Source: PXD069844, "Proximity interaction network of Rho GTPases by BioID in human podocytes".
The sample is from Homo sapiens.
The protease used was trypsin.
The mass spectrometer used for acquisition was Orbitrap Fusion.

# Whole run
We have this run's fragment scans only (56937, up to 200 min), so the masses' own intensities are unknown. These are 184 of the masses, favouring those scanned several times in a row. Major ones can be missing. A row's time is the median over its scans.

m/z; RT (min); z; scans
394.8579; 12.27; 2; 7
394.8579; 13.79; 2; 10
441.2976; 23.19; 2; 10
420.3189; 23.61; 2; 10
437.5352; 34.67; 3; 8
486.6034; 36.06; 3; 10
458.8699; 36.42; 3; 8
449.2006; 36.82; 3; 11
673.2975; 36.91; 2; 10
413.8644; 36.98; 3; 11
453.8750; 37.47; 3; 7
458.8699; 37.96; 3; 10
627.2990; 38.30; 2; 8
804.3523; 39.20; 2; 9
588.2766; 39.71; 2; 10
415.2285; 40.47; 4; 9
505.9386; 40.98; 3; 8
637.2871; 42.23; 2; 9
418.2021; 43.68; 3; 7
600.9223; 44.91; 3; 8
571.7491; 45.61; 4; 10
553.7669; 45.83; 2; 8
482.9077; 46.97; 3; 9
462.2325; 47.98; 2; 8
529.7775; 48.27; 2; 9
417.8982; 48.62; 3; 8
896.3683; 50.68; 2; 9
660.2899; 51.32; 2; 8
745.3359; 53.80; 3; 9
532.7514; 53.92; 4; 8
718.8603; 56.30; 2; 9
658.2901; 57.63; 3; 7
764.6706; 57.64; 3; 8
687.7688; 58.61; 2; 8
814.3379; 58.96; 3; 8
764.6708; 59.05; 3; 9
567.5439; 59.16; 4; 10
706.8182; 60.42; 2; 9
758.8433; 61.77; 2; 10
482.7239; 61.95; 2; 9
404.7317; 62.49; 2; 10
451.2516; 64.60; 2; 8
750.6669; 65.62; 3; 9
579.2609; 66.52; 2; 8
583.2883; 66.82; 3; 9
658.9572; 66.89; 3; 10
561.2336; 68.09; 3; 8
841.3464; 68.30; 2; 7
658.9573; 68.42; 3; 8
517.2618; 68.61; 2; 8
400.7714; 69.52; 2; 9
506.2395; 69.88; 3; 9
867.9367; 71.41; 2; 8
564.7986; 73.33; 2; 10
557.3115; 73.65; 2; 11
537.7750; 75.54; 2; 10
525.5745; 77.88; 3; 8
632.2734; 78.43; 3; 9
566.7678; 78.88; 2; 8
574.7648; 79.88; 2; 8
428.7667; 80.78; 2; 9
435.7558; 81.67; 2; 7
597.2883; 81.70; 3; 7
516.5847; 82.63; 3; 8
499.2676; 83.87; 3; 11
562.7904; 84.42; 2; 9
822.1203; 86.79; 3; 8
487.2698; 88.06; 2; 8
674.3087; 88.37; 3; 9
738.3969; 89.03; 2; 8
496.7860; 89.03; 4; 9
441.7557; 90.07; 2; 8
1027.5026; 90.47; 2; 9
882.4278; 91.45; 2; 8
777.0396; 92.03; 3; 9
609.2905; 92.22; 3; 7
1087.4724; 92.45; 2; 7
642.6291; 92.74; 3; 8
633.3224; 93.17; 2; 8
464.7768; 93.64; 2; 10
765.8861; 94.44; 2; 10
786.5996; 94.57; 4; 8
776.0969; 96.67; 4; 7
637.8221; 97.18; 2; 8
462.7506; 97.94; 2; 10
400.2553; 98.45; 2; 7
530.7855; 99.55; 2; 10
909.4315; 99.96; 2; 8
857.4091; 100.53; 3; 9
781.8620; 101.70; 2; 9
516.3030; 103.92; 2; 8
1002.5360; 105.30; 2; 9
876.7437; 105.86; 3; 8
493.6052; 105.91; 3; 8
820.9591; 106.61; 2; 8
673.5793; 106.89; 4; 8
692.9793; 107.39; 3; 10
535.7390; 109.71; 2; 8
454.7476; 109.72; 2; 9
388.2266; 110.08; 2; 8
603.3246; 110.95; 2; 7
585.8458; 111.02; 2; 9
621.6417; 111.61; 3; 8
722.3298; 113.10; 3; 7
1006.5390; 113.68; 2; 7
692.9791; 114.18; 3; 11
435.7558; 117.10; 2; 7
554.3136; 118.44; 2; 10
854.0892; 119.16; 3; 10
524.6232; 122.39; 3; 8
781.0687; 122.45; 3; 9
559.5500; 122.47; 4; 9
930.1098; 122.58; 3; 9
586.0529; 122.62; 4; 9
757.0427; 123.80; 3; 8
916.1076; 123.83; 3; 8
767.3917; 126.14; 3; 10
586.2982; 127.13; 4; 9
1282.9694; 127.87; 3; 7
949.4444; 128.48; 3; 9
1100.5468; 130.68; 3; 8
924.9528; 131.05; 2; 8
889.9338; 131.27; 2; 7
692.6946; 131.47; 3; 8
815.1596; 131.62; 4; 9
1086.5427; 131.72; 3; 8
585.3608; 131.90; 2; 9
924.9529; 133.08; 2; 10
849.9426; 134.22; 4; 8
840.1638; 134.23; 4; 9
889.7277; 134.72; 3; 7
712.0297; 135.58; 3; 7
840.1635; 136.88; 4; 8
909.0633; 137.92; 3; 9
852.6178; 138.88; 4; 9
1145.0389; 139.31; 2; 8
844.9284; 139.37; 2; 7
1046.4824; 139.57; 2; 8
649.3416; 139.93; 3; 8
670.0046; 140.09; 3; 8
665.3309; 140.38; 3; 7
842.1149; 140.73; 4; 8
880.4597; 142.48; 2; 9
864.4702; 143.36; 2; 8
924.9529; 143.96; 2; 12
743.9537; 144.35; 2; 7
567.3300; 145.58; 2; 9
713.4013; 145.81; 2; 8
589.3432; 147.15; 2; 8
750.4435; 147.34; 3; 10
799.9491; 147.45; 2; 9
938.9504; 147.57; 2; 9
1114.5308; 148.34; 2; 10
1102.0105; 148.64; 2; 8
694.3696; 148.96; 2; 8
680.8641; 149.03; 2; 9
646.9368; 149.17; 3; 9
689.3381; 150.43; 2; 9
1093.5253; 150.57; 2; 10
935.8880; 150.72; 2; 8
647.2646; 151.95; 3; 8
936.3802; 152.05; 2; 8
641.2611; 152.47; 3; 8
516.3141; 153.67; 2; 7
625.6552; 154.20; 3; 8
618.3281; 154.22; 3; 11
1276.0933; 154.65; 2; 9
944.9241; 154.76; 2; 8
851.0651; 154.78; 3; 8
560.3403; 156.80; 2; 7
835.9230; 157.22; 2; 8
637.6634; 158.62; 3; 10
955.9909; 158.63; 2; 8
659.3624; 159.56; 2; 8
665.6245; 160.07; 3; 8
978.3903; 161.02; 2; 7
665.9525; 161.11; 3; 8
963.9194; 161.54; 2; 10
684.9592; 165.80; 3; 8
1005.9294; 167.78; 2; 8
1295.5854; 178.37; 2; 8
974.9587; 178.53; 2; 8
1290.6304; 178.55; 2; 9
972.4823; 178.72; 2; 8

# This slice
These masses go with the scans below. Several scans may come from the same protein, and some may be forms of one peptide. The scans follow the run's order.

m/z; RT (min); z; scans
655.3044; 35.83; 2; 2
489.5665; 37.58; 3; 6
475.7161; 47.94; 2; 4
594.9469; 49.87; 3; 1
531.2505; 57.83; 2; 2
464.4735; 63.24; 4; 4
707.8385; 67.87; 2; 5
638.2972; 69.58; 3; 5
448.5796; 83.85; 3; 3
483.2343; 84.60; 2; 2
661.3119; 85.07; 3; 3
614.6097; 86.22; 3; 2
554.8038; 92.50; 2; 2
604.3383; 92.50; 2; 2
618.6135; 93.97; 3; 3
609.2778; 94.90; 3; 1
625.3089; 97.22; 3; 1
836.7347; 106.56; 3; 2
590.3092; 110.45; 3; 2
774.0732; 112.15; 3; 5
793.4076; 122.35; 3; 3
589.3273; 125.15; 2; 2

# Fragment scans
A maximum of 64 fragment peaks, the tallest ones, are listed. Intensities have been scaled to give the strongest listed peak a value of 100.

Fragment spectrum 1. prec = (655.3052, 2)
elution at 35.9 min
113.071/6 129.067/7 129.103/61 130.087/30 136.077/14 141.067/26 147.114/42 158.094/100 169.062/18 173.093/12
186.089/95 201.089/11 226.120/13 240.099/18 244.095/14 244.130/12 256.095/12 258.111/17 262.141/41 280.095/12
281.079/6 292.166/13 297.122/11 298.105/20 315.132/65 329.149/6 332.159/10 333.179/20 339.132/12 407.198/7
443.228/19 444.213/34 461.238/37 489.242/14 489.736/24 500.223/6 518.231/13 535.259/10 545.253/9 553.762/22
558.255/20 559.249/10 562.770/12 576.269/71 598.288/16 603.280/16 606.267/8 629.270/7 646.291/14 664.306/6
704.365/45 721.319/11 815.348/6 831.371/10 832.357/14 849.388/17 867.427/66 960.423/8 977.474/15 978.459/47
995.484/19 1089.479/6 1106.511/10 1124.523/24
Best hit: NAEQYKDQADK (99%)
Source protein: Myosin-9 (MYH9, P35579)
Ions assigned:
mz,ion
147.114,y1
262.141,y2
333.179,y3
461.238,y4
576.269,y5
704.365,y6
867.427,y7
995.484,y8
1124.523,y9
562.770,y9^2
598.288,y10^2
186.089,b2
315.132,b3
849.388,b7
129.103,y1-H2O
130.087,y1-NH3
244.130,y2-H2O
443.228,y4-H2O
444.213,y4-NH3
558.255,y5-H2O
977.474,y8-H2O
978.459,y8-NH3
489.242,y8-H2O^2
489.736,y8-NH3^2
1106.511,y9-H2O
553.762,y9-H2O^2
169.062,b2-NH3
297.122,b3-H2O
298.105,b3-NH3
831.371,b7-H2O
832.357,b7-NH3
158.094,a2
173.093,AE-CO internal
201.089,AE internal
240.099,EQ-H2O internal
244.095,DQ internal
258.111,EQ internal
292.166,YK internal
329.149,AEQ internal
407.198,YKD internal
535.259,QYKD internal
136.077,Imm-Y

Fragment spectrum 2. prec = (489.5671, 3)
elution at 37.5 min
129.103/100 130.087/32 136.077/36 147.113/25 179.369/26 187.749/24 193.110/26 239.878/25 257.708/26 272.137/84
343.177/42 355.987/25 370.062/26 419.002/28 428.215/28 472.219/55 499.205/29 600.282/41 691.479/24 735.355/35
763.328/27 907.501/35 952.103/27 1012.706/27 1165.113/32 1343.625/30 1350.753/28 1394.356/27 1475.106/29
Against scan 1, this peptide measures about 157.08 Da heavier. The peaks in common include that scan's y1. Moved by the same mass: scan 1's b2 to 343.177 (b3 here), b3 to 472.219 (b4 here).
Best hit: RN(+0.98)AEQYKDQADK (99%)
Source protein: Myosin-9 (MYH9, P35579)
Ions assigned:
mz,ion
147.113,y1
272.137,b2
343.177,b3
472.219,b4
600.282,b5
763.328,b6
129.103,y1-H2O
130.087,y1-NH3
136.077,Imm-Y

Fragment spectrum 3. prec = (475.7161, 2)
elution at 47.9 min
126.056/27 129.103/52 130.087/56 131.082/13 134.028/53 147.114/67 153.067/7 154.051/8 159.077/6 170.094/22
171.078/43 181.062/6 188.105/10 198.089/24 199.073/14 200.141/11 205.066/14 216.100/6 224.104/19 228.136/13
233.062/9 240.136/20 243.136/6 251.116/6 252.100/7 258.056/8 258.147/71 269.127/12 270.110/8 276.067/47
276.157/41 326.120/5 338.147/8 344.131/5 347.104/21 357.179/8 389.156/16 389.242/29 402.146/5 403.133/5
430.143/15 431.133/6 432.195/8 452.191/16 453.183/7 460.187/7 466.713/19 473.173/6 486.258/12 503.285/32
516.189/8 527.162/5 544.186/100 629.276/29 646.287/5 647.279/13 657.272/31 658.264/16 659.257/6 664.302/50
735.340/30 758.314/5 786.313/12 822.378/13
Best hit: QSAC(+58.01)NLEK (99%)
Source protein: Myosin-9 (MYH9, P35579)
Ions assigned:
mz,ion
147.114,y1
276.157,y2
389.242,y3
503.285,y4
664.302,y5
735.340,y6
822.378,y7
216.100,b2
129.103,y1-H2O
130.087,y1-NH3
258.147,y2-H2O
486.258,y4-NH3
646.287,y5-H2O
647.279,y5-NH3
198.089,b2-H2O
199.073,b2-NH3
269.127,b3-H2O
270.110,b3-NH3
430.143,b4-H2O
544.186,b5-H2O
657.272,b6-H2O
786.313,b7-H2O
188.105,a2
466.713,precursor-H2O^2
131.082,SA-CO internal
159.077,SA internal
200.141,NL-CO internal
205.066,AC(+58.01)-CO internal
228.136,NL internal
233.062,AC(+58.01) internal
243.136,LE internal
276.067,C(+58.01)N internal
347.104,AC(+58.01)N internal
357.179,NLE internal
460.187,AC(+58.01)NL internal

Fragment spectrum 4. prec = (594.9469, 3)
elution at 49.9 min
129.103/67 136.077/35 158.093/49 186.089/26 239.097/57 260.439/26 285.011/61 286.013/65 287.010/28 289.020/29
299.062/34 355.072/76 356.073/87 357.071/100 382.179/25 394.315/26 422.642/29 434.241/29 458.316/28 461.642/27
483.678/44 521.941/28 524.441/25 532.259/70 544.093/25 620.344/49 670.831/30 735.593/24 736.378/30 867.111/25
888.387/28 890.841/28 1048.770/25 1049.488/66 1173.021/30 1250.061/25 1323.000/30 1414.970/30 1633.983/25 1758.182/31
Best hit: NAEQYKDQADK(+58.01)ASTR (40%); something else (60%)
Source protein: Myosin-9 (MYH9, P35579), if the peptide is right
Ions assigned:
mz,ion
434.241,y4
620.344,y5
1049.488,y9
670.831,y11^2
186.089,b2
158.093,a2
136.077,Imm-Y

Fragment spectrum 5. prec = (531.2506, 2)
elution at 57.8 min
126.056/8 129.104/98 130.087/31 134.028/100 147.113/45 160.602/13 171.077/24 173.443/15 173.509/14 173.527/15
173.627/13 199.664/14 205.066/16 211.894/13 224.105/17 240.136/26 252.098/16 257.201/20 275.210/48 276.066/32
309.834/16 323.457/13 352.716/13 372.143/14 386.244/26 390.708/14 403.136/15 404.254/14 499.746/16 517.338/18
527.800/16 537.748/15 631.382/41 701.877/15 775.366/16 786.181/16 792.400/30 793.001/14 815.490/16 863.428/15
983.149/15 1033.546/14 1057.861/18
Best hit: (-17.03)-QSAC(+58.01)NLEKK (99%)
Source protein: Myosin-9 (MYH9, P35579)
Ions assigned:
mz,ion
147.113,y1
275.210,y2
404.254,y3
517.338,y4
631.382,y5
792.400,y6
863.428,y7
129.104,y1-H2O
130.087,y1-NH3
257.201,y2-H2O
386.244,y3-H2O
775.366,y6-NH3
252.098,b3-H2O
171.077,a2

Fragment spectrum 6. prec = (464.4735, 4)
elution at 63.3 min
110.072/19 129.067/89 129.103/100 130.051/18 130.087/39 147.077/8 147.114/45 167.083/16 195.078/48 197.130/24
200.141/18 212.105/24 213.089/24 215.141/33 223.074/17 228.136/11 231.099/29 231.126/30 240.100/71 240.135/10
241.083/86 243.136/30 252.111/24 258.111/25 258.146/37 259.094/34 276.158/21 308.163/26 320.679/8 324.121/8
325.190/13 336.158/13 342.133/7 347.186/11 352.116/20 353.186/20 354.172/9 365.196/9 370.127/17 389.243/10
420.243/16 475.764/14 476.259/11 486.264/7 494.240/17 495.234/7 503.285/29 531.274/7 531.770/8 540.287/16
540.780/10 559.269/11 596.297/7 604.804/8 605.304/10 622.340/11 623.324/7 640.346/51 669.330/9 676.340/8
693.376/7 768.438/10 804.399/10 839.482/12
Best hit: EQLEEEEEAKHNLEK (99%)
Source protein: Myosin-9 (MYH9, P35579)
Ions assigned:
mz,ion
147.114,y1
276.158,y2
389.243,y3
503.285,y4
640.346,y5
320.679,y5^2
768.438,y6
839.482,y7
420.243,y7^2
258.111,b2
129.103,y1-H2O
130.087,y1-NH3
258.146,y2-H2O
486.264,y4-NH3
622.340,y5-H2O
623.324,y5-NH3
475.764,y8-H2O^2
540.287,y9-H2O^2
540.780,y9-NH3^2
604.804,y10-H2O^2
669.330,y11-H2O^2
240.100,b2-H2O
241.083,b2-NH3
353.186,b3-H2O
354.172,b3-NH3
200.141,AK internal
215.141,LE-CO internal
228.136,NL internal
231.099,EE-CO internal
243.136,LE internal
252.111,HN internal
259.094,EE internal
365.196,HNL internal
494.240,HNLE internal
110.072,Imm-H
605.304,y10-H2O^2 13C

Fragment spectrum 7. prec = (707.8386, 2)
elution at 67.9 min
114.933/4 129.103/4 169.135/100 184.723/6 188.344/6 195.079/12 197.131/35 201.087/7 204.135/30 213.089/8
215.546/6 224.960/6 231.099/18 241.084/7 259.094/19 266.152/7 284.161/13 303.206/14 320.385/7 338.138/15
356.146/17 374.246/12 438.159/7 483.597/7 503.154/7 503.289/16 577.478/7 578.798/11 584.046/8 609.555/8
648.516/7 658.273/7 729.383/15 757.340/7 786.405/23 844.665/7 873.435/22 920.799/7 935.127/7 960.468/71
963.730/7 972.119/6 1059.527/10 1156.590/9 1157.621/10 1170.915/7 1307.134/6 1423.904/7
Best hit: EEPVSSGPEEAVGK (99%)
Source protein: Nucleolar protein 56 (NOP56, O00567)
Ions assigned:
mz,ion
204.135,y2
303.206,y3
374.246,y4
503.289,y5
729.383,y7
786.405,y8
873.435,y9
960.468,y10
1059.527,y11
1156.590,y12
578.798,y12^2
259.094,b2
356.146,b3
129.103,y1-H2O
241.084,b2-H2O
338.138,b3-H2O
231.099,a2
169.135,PV-CO internal
197.131,PV internal
201.087,EA internal
266.152,PVS-H2O internal
284.161,PVS internal

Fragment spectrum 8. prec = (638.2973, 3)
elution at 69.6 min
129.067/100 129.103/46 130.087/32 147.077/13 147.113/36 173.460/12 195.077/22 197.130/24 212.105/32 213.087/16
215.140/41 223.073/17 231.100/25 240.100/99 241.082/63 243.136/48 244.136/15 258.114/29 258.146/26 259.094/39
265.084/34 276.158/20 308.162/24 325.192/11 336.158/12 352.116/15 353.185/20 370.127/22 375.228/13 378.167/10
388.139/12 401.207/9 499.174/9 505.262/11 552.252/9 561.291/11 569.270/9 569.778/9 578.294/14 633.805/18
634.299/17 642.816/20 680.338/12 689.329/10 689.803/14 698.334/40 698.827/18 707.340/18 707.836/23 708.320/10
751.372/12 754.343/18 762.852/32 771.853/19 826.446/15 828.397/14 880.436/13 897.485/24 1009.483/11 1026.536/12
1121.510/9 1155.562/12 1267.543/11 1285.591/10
Best hit: unknown

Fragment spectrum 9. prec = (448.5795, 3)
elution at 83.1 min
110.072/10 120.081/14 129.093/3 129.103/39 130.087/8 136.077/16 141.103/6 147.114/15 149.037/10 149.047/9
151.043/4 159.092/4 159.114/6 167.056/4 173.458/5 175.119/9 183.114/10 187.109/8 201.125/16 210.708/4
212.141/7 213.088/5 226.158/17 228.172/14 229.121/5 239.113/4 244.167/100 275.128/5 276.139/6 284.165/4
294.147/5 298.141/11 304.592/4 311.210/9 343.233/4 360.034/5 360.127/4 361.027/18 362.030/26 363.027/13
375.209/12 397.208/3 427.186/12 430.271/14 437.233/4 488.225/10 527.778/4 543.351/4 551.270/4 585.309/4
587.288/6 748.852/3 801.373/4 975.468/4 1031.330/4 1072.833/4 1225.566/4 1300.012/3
Best hit: VKM(+15.99)PDVDISVPK (99%)
Source protein: Neuroblast differentiation-associated protein AHNAK (AHNAK, Q09666)
Ions assigned:
mz,ion
147.114,y1
244.167,y2
343.233,y3
430.271,y4
543.351,y5
228.172,b2
375.209,b3
587.288,b5
294.147,b5^2
801.373,b7
129.103,y1-H2O
130.087,y1-NH3
226.158,y2-H2O
311.210,b3-CH4SO
360.127,M(+15.99)PD internal
427.186,PDVD internal

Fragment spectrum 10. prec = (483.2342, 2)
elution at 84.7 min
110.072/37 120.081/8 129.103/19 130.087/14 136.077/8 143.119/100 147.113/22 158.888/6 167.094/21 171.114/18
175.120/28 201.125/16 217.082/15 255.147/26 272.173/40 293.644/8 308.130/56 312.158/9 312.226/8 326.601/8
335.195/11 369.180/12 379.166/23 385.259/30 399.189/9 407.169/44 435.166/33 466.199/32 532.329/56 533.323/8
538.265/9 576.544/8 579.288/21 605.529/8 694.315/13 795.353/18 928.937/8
Best hit: GLTDLSAC(+58.01)K (99%)
Source protein: Nucleolar protein 56 (NOP56, O00567)
Ions assigned:
mz,ion
147.113,y1
308.130,y2
379.166,y3
466.199,y4
579.288,y5
694.315,y6
795.353,y7
171.114,b2
129.103,y1-H2O
130.087,y1-NH3
369.180,b4-H2O
143.119,a2
201.125,LS internal
217.082,TD internal

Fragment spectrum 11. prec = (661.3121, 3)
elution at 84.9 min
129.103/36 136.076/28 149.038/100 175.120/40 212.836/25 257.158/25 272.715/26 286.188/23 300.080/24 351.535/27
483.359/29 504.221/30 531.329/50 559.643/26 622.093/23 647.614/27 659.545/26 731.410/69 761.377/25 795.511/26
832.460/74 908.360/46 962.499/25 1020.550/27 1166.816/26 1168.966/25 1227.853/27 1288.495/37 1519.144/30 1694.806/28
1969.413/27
Best hit: KMEDSVGC(+58.01)LETAEEVKR (90%)
Source protein: Myosin-9 (MYH9, P35579)
Ions assigned:
mz,ion
175.120,y1
531.329,y4
731.410,y6
832.460,y7
504.221,b4
908.360,b8
286.188,y2-NH3

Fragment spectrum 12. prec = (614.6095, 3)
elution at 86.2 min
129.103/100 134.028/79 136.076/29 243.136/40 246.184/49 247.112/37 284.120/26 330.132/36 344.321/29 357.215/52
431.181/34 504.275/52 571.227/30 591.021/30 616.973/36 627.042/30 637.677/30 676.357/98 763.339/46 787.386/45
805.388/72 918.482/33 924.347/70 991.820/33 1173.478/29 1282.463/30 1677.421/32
Best hit: KM(+15.99)EDSVGC(+58.01)LETAEEVK (90%)
Source protein: Myosin-9 (MYH9, P35579)
Ions assigned:
mz,ion
246.184,y2
504.275,y4
676.357,y6
805.388,y7
918.482,y8
763.339,b7
924.347,b8
129.103,y1-H2O
357.215,y3-H2O
787.386,y7-H2O
243.136,LE internal
330.132,AEE internal
431.181,EDSV internal

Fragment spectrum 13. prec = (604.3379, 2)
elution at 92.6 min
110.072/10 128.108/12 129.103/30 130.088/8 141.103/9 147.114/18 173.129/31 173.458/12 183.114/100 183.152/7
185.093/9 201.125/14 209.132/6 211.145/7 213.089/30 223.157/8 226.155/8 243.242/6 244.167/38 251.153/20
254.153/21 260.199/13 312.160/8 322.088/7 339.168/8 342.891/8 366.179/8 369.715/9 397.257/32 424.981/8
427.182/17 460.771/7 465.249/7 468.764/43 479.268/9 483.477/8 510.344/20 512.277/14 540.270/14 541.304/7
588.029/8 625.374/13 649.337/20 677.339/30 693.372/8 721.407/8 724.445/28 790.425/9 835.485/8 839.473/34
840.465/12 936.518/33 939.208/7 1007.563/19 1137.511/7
Best hit: VTAPDVDLHLK (99%)
Source protein: Neuroblast differentiation-associated protein AHNAK (AHNAK, Q09666)
Ions assigned:
mz,ion
147.114,y1
260.199,y2
397.257,y3
510.344,y4
625.374,y5
724.445,y6
839.473,y7
936.518,y8
468.764,y8^2
1007.563,y9
201.125,b2
129.103,y1-H2O
130.088,y1-NH3
183.114,b2-H2O
254.153,b3-H2O
173.129,a2
244.167,a3
185.093,PD-CO internal
213.089,PD internal
223.157,LH-CO internal
251.153,LH internal
312.160,PDV internal
366.179,DLH internal
427.182,PDVD internal
465.249,VDLH internal
479.268,DLHL internal
540.270,PDVDL internal
110.072,Imm-H

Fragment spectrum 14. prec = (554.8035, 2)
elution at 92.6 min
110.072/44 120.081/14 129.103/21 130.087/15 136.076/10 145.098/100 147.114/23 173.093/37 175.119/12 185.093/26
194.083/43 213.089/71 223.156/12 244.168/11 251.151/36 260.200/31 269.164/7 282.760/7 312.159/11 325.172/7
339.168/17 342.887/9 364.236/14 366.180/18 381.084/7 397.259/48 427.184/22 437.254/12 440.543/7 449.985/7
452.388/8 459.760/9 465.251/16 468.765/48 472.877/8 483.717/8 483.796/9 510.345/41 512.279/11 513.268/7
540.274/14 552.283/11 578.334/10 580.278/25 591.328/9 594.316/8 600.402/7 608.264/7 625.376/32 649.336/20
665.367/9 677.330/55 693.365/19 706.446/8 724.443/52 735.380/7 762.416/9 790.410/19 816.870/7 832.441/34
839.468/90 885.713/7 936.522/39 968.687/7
Compared with scan 13, the neutral mass is about 99.07 Da lighter. Recurring here: scan 13's y2, y3, y4, y5, y6, y7, y8 and y8^2.
Best hit: TAPDVDLHLK (99%)
Source protein: Neuroblast differentiation-associated protein AHNAK (AHNAK, Q09666)
Ions assigned:
mz,ion
147.114,y1
260.200,y2
397.259,y3
510.345,y4
625.376,y5
724.443,y6
839.468,y7
936.522,y8
468.765,y8^2
173.093,b2
129.103,y1-H2O
130.087,y1-NH3
459.760,y8-H2O^2
145.098,a2
185.093,PD-CO internal
213.089,PD internal
223.156,LH-CO internal
251.151,LH internal
312.159,PDV internal
364.236,LHL internal
366.180,DLH internal
427.184,PDVD internal
465.251,VDLH internal
540.274,PDVDL internal
677.330,PDVDLH internal
110.072,Imm-H

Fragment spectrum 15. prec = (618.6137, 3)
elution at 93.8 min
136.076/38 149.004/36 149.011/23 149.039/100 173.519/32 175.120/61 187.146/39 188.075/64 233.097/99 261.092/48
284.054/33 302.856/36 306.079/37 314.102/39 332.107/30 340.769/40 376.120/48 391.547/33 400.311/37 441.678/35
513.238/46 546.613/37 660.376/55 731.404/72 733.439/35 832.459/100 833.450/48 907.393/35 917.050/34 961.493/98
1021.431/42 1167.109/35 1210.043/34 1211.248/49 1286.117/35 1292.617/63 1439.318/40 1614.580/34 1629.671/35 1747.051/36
Compared with scan 11, this peptide measures about 128.10 Da lighter. The peaks in common include scan 11's y1, y6 and y7. Moved by the same mass: that scan's b4 to 376.120 (b3 here).
Best hit: MEDSVGC(+58.01)LETAEEVKR (99%)
Source protein: Myosin-9 (MYH9, P35579)
Ions assigned:
mz,ion
175.120,y1
660.376,y5
731.404,y6
832.459,y7
961.493,y8
1292.617,y11
261.092,b2
376.120,b3
233.097,a2

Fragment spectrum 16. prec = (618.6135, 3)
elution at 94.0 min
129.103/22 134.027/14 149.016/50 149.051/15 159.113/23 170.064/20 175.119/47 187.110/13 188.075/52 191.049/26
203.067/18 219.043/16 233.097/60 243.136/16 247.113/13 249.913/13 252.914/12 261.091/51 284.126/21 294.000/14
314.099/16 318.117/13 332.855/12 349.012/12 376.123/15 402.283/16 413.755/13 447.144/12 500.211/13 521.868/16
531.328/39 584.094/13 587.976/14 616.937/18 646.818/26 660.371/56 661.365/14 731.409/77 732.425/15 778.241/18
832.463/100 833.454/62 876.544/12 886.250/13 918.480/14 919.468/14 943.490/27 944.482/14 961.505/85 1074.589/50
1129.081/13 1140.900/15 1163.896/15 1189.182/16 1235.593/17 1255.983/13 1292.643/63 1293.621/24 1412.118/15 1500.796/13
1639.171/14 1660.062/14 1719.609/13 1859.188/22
Same precursor as scan 15 and at about the same time. Shared peaks include scan 15's b2, b3, y1, y5, y6, y7, y8 and y11.
Best hit: MEDSVGC(+58.01)LETAEEVKR (99%)
Source protein: Myosin-9 (MYH9, P35579)
Ions assigned:
mz,ion
175.119,y1
402.283,y3
531.328,y4
660.371,y5
731.409,y6
832.463,y7
961.505,y8
1074.589,y9
1235.593,y10
1292.643,y11
646.818,y11^2
261.091,b2
376.123,b3
943.490,y8-H2O
944.482,y8-NH3
233.097,a2
159.113,SV-CO internal
187.110,SV internal
191.049,GC(+58.01)-CO internal
203.067,DS internal
219.043,GC(+58.01) internal
243.136,LE internal

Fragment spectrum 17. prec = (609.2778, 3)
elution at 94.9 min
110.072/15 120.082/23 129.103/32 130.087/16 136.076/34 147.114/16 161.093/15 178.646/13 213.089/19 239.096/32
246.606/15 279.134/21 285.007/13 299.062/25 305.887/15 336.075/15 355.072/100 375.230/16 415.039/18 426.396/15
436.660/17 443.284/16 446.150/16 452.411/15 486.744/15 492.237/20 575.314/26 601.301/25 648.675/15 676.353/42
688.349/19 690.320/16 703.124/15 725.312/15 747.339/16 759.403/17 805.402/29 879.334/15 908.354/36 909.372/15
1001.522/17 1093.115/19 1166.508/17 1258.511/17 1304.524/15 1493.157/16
Compared with scan 12, the neutral mass is about 16.00 Da lighter. Shared peaks include that scan's y6 and y7. Shifted by that mass: scan 12's b7 to 747.339, b8 to 908.354.
Best hit: KMEDSVGC(+58.01)LETAEEVK (99%)
Source protein: Myosin-9 (MYH9, P35579)
Ions assigned:
mz,ion
147.114,y1
375.230,y3
575.314,y5
676.353,y6
805.402,y7
690.320,b6
747.339,b7
908.354,b8
129.103,y1-H2O
130.087,y1-NH3

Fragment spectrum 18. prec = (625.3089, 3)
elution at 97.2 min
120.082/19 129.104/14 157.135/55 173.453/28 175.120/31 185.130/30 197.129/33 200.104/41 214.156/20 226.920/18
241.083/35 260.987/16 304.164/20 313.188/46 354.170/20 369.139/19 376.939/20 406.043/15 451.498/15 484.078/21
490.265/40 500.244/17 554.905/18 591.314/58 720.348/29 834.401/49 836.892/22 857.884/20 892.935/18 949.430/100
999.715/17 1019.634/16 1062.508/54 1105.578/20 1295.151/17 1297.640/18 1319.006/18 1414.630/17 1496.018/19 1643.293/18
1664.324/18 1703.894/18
Best hit: IAQLEEQLDNETK(+58.01)ER (75%); something else (25%)
Source protein: Myosin-9 (MYH9, P35579), if the peptide is right
Ions assigned:
mz,ion
175.120,y1
304.164,y2
490.265,y3
591.314,y4
834.401,y6
949.430,y7
1062.508,y8
185.130,b2
313.188,b3
836.892,y13-NH3^2
157.135,a2
200.104,AQ internal

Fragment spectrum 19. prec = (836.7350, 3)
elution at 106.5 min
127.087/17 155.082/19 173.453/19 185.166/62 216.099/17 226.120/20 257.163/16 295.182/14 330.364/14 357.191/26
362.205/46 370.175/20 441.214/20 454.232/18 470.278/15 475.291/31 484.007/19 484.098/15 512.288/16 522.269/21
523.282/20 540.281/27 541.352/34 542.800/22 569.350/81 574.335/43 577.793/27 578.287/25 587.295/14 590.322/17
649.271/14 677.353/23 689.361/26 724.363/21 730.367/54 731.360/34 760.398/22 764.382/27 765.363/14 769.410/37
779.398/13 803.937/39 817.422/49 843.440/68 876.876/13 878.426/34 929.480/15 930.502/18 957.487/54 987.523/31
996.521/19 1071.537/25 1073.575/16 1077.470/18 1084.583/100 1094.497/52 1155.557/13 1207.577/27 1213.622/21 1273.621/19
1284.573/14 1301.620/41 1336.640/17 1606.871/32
Best hit: RAELVC(+58.01)LNNTEISENSSDLSQK (99%)
Source protein: Ankycorbin (RAI14, Q9P0K7)
Ions assigned:
mz,ion
362.205,y3
475.291,y4
590.322,y5
677.353,y6
764.382,y7
878.426,y8
1094.497,y10
1207.577,y11
1336.640,y12
357.191,b3
470.278,b4
569.350,b5
730.367,b6
843.440,b7
957.487,b8
1071.537,b9
1301.620,b11
257.163,y2-H2O
1077.470,y10-NH3
1155.557,b10-NH3
577.793,b10-H2O^2
578.287,b10-NH3^2
1284.573,b11-NH3
541.352,a5
216.099,NT internal

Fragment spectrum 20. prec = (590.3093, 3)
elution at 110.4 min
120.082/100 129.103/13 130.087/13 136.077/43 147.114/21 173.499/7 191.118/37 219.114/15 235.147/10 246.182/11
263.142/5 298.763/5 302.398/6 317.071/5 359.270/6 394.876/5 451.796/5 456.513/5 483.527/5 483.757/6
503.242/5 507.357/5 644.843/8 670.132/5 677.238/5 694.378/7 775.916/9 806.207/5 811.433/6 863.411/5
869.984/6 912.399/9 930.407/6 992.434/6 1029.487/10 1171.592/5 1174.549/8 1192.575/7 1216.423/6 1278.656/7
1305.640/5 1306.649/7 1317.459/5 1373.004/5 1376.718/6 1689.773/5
Best hit: FAYVAEREDELSLVK (99%)
Source protein: Cytoplasmic protein NCK2 (NCK2, O43639)
Ions assigned:
mz,ion
147.114,y1
246.182,y2
359.270,y3
644.843,y11^2
694.378,y12^2
775.916,y13^2
811.433,y14^2
219.114,b2
129.103,y1-H2O
130.087,y1-NH3
1305.640,b11-H2O
191.118,a2
235.147,YV-CO internal
263.142,YV internal
120.082,Imm-F
136.077,Imm-Y
1306.649,b11-H2O 13C

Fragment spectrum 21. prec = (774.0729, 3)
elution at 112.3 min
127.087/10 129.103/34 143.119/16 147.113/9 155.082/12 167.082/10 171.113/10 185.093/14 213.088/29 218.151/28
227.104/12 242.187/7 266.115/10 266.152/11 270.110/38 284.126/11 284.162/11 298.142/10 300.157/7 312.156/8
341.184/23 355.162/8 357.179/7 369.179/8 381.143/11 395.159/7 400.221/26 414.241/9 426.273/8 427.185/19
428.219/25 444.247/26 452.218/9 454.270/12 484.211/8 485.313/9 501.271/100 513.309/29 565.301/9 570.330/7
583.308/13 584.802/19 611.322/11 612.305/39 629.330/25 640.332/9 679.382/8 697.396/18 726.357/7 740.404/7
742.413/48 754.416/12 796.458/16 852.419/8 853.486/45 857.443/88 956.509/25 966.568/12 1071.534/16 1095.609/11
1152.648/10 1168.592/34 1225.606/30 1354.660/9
Best hit: IKGDVPSVGLEGPDVDLQGPEAK (99%)
Source protein: Neuroblast differentiation-associated protein AHNAK (AHNAK, Q09666)
Ions assigned:
mz,ion
147.113,y1
218.151,y2
444.247,y4
501.271,y5
629.330,y6
742.413,y7
857.443,y8
956.509,y9
1071.534,y10
1168.592,y11
584.802,y11^2
1225.606,y12
1354.660,y13
242.187,b2
414.241,b4
513.309,b5
697.396,b7
796.458,b8
853.486,b9
966.568,b10
1095.609,b11
1152.648,b12
129.103,y1-H2O
611.322,y6-H2O
612.305,y6-NH3
679.382,b7-H2O
485.313,a5
127.087,GP-CO internal
143.119,GL-CO internal
155.082,GP internal
167.082,PS-H2O internal
171.113,GL internal
185.093,PS internal
213.088,PD internal
227.104,PE internal
266.115,EGP-H2O internal
266.152,VPS-H2O internal
270.110,GPD internal
284.126,EGP internal
284.162,VPS internal
298.142,PEA internal
300.157,GLE internal
312.156,DVP internal
341.184,PSVG internal
355.162,GPEA internal
357.179,DLQ internal
369.179,GDVP internal
400.221,KGDV internal
427.185,PDVD internal
454.270,PSVGL internal

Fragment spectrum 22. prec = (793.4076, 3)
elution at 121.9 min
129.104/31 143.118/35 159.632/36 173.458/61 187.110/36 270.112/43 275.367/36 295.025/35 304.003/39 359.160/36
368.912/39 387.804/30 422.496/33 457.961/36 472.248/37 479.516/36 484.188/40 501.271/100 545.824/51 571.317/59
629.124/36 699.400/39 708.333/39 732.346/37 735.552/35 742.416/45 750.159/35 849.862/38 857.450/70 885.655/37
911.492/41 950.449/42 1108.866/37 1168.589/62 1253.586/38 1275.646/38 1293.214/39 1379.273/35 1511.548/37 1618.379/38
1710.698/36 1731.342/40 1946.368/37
Best hit: IK(+58.01)GDVPSVGLEGPDVDLQGPEAK (35%); something else (65%)
Source protein: Neuroblast differentiation-associated protein AHNAK (AHNAK, Q09666), if the peptide is right
Ions assigned:
mz,ion
501.271,y5
742.416,y7
857.450,y8
1168.589,y11
472.248,b4
571.317,b5
911.492,b9
129.104,y1-H2O
270.112,GPD internal
359.160,K(+58.01)GD internal

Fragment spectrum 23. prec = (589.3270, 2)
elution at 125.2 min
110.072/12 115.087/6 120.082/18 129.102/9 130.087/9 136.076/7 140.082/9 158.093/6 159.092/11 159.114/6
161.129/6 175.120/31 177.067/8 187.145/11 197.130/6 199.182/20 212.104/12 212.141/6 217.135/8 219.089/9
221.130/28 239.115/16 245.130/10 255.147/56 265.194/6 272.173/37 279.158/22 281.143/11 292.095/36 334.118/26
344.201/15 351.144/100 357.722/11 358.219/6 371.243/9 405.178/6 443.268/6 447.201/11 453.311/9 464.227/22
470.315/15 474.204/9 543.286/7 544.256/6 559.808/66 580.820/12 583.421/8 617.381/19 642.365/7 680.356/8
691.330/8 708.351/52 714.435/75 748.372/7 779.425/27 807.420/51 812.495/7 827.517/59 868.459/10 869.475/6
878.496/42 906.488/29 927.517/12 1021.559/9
Best hit: RGDLPFVVPR with a sodium ion in place of a proton (+21.982 Da) (unlocalised) (90%)
Source protein: Myosin-9 (MYH9, P35579)
Ions assigned:
mz,ion
175.120,y1
272.173,y2
371.243,y3
470.315,y4
617.381,y5
714.435,y6
357.722,y6^2
827.517,y7
1021.559,y9
351.144,b3
464.227,b4
281.143,b5^2
708.351,b6
807.420,b7
906.488,b8
158.093,y1-NH3
255.147,y2-NH3
334.118,b3-NH3
447.201,b4-NH3
544.256,b5-NH3
691.330,b6-NH3
680.356,a6
779.425,a7
878.496,a8
580.820,precursor-NH3^2
197.130,VP internal
217.135,PF-CO internal
245.130,PF internal
344.201,PFV internal
405.178,GD(+21.98)LP internal
443.268,PFVV internal
120.082,Imm-F

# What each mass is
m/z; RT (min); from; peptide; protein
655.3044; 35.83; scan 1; NAEQYKDQADK; MYH9
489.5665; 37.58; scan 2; RN(+0.98)AEQYKDQADK; MYH9
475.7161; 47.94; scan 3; QSAC(+58.01)NLEK; MYH9
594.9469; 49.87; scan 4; NAEQYKDQADK(+58.01)ASTR (only a guess); MYH9, if the peptide is right
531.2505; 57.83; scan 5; (-17.03)-QSAC(+58.01)NLEKK; MYH9
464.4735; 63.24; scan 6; EQLEEEEEAKHNLEK; MYH9
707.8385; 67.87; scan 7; EEPVSSGPEEAVGK; NOP56
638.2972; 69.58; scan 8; unlabelled; -
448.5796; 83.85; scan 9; VKM(+15.99)PDVDISVPK; AHNAK
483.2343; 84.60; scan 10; GLTDLSAC(+58.01)K; NOP56
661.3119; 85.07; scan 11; KMEDSVGC(+58.01)LETAEEVKR; MYH9
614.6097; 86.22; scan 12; KM(+15.99)EDSVGC(+58.01)LETAEEVK; MYH9
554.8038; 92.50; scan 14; TAPDVDLHLK; AHNAK
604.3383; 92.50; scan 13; VTAPDVDLHLK; AHNAK
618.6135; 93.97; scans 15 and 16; MEDSVGC(+58.01)LETAEEVKR; MYH9
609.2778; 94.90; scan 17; KMEDSVGC(+58.01)LETAEEVK; MYH9
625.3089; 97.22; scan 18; IAQLEEQLDNETK(+58.01)ER (uncertain); MYH9, if the peptide is right
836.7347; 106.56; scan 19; RAELVC(+58.01)LNNTEISENSSDLSQK; RAI14
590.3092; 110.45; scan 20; FAYVAEREDELSLVK; NCK2
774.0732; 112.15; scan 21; IKGDVPSVGLEGPDVDLQGPEAK; AHNAK
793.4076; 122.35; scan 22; IK(+58.01)GDVPSVGLEGPDVDLQGPEAK (only a guess); AHNAK, if the peptide is right
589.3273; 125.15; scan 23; RGDLPFVVPR with a sodium ion in place of a proton (+21.982 Da); the site is not settled; MYH9

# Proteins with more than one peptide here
- Scans 1, 2, 3, 5, 6, 11, 12, 15, 16, 17 and 23: 9 peptides of Myosin-9 (MYH9, P35579). These scans cover residues 1343-1357, 1372-1388, 1434-1442, 1856-1867 and 1923-1932 of its 1960 residues. Scans 4 and 18 may belong here too.
- Scans 7 and 10: 2 peptides of Nucleolar protein 56 (NOP56, O00567). These scans cover residues 135-143 and 565-578 of its 594 residues.
- Scans 9, 13, 14 and 21: 4 peptides of Neuroblast differentiation-associated protein AHNAK (AHNAK, Q09666). These scans cover residues 4916-4926, 5143-5154 and 5208-5230 of its 5890 residues. Scan 22 may belong here too.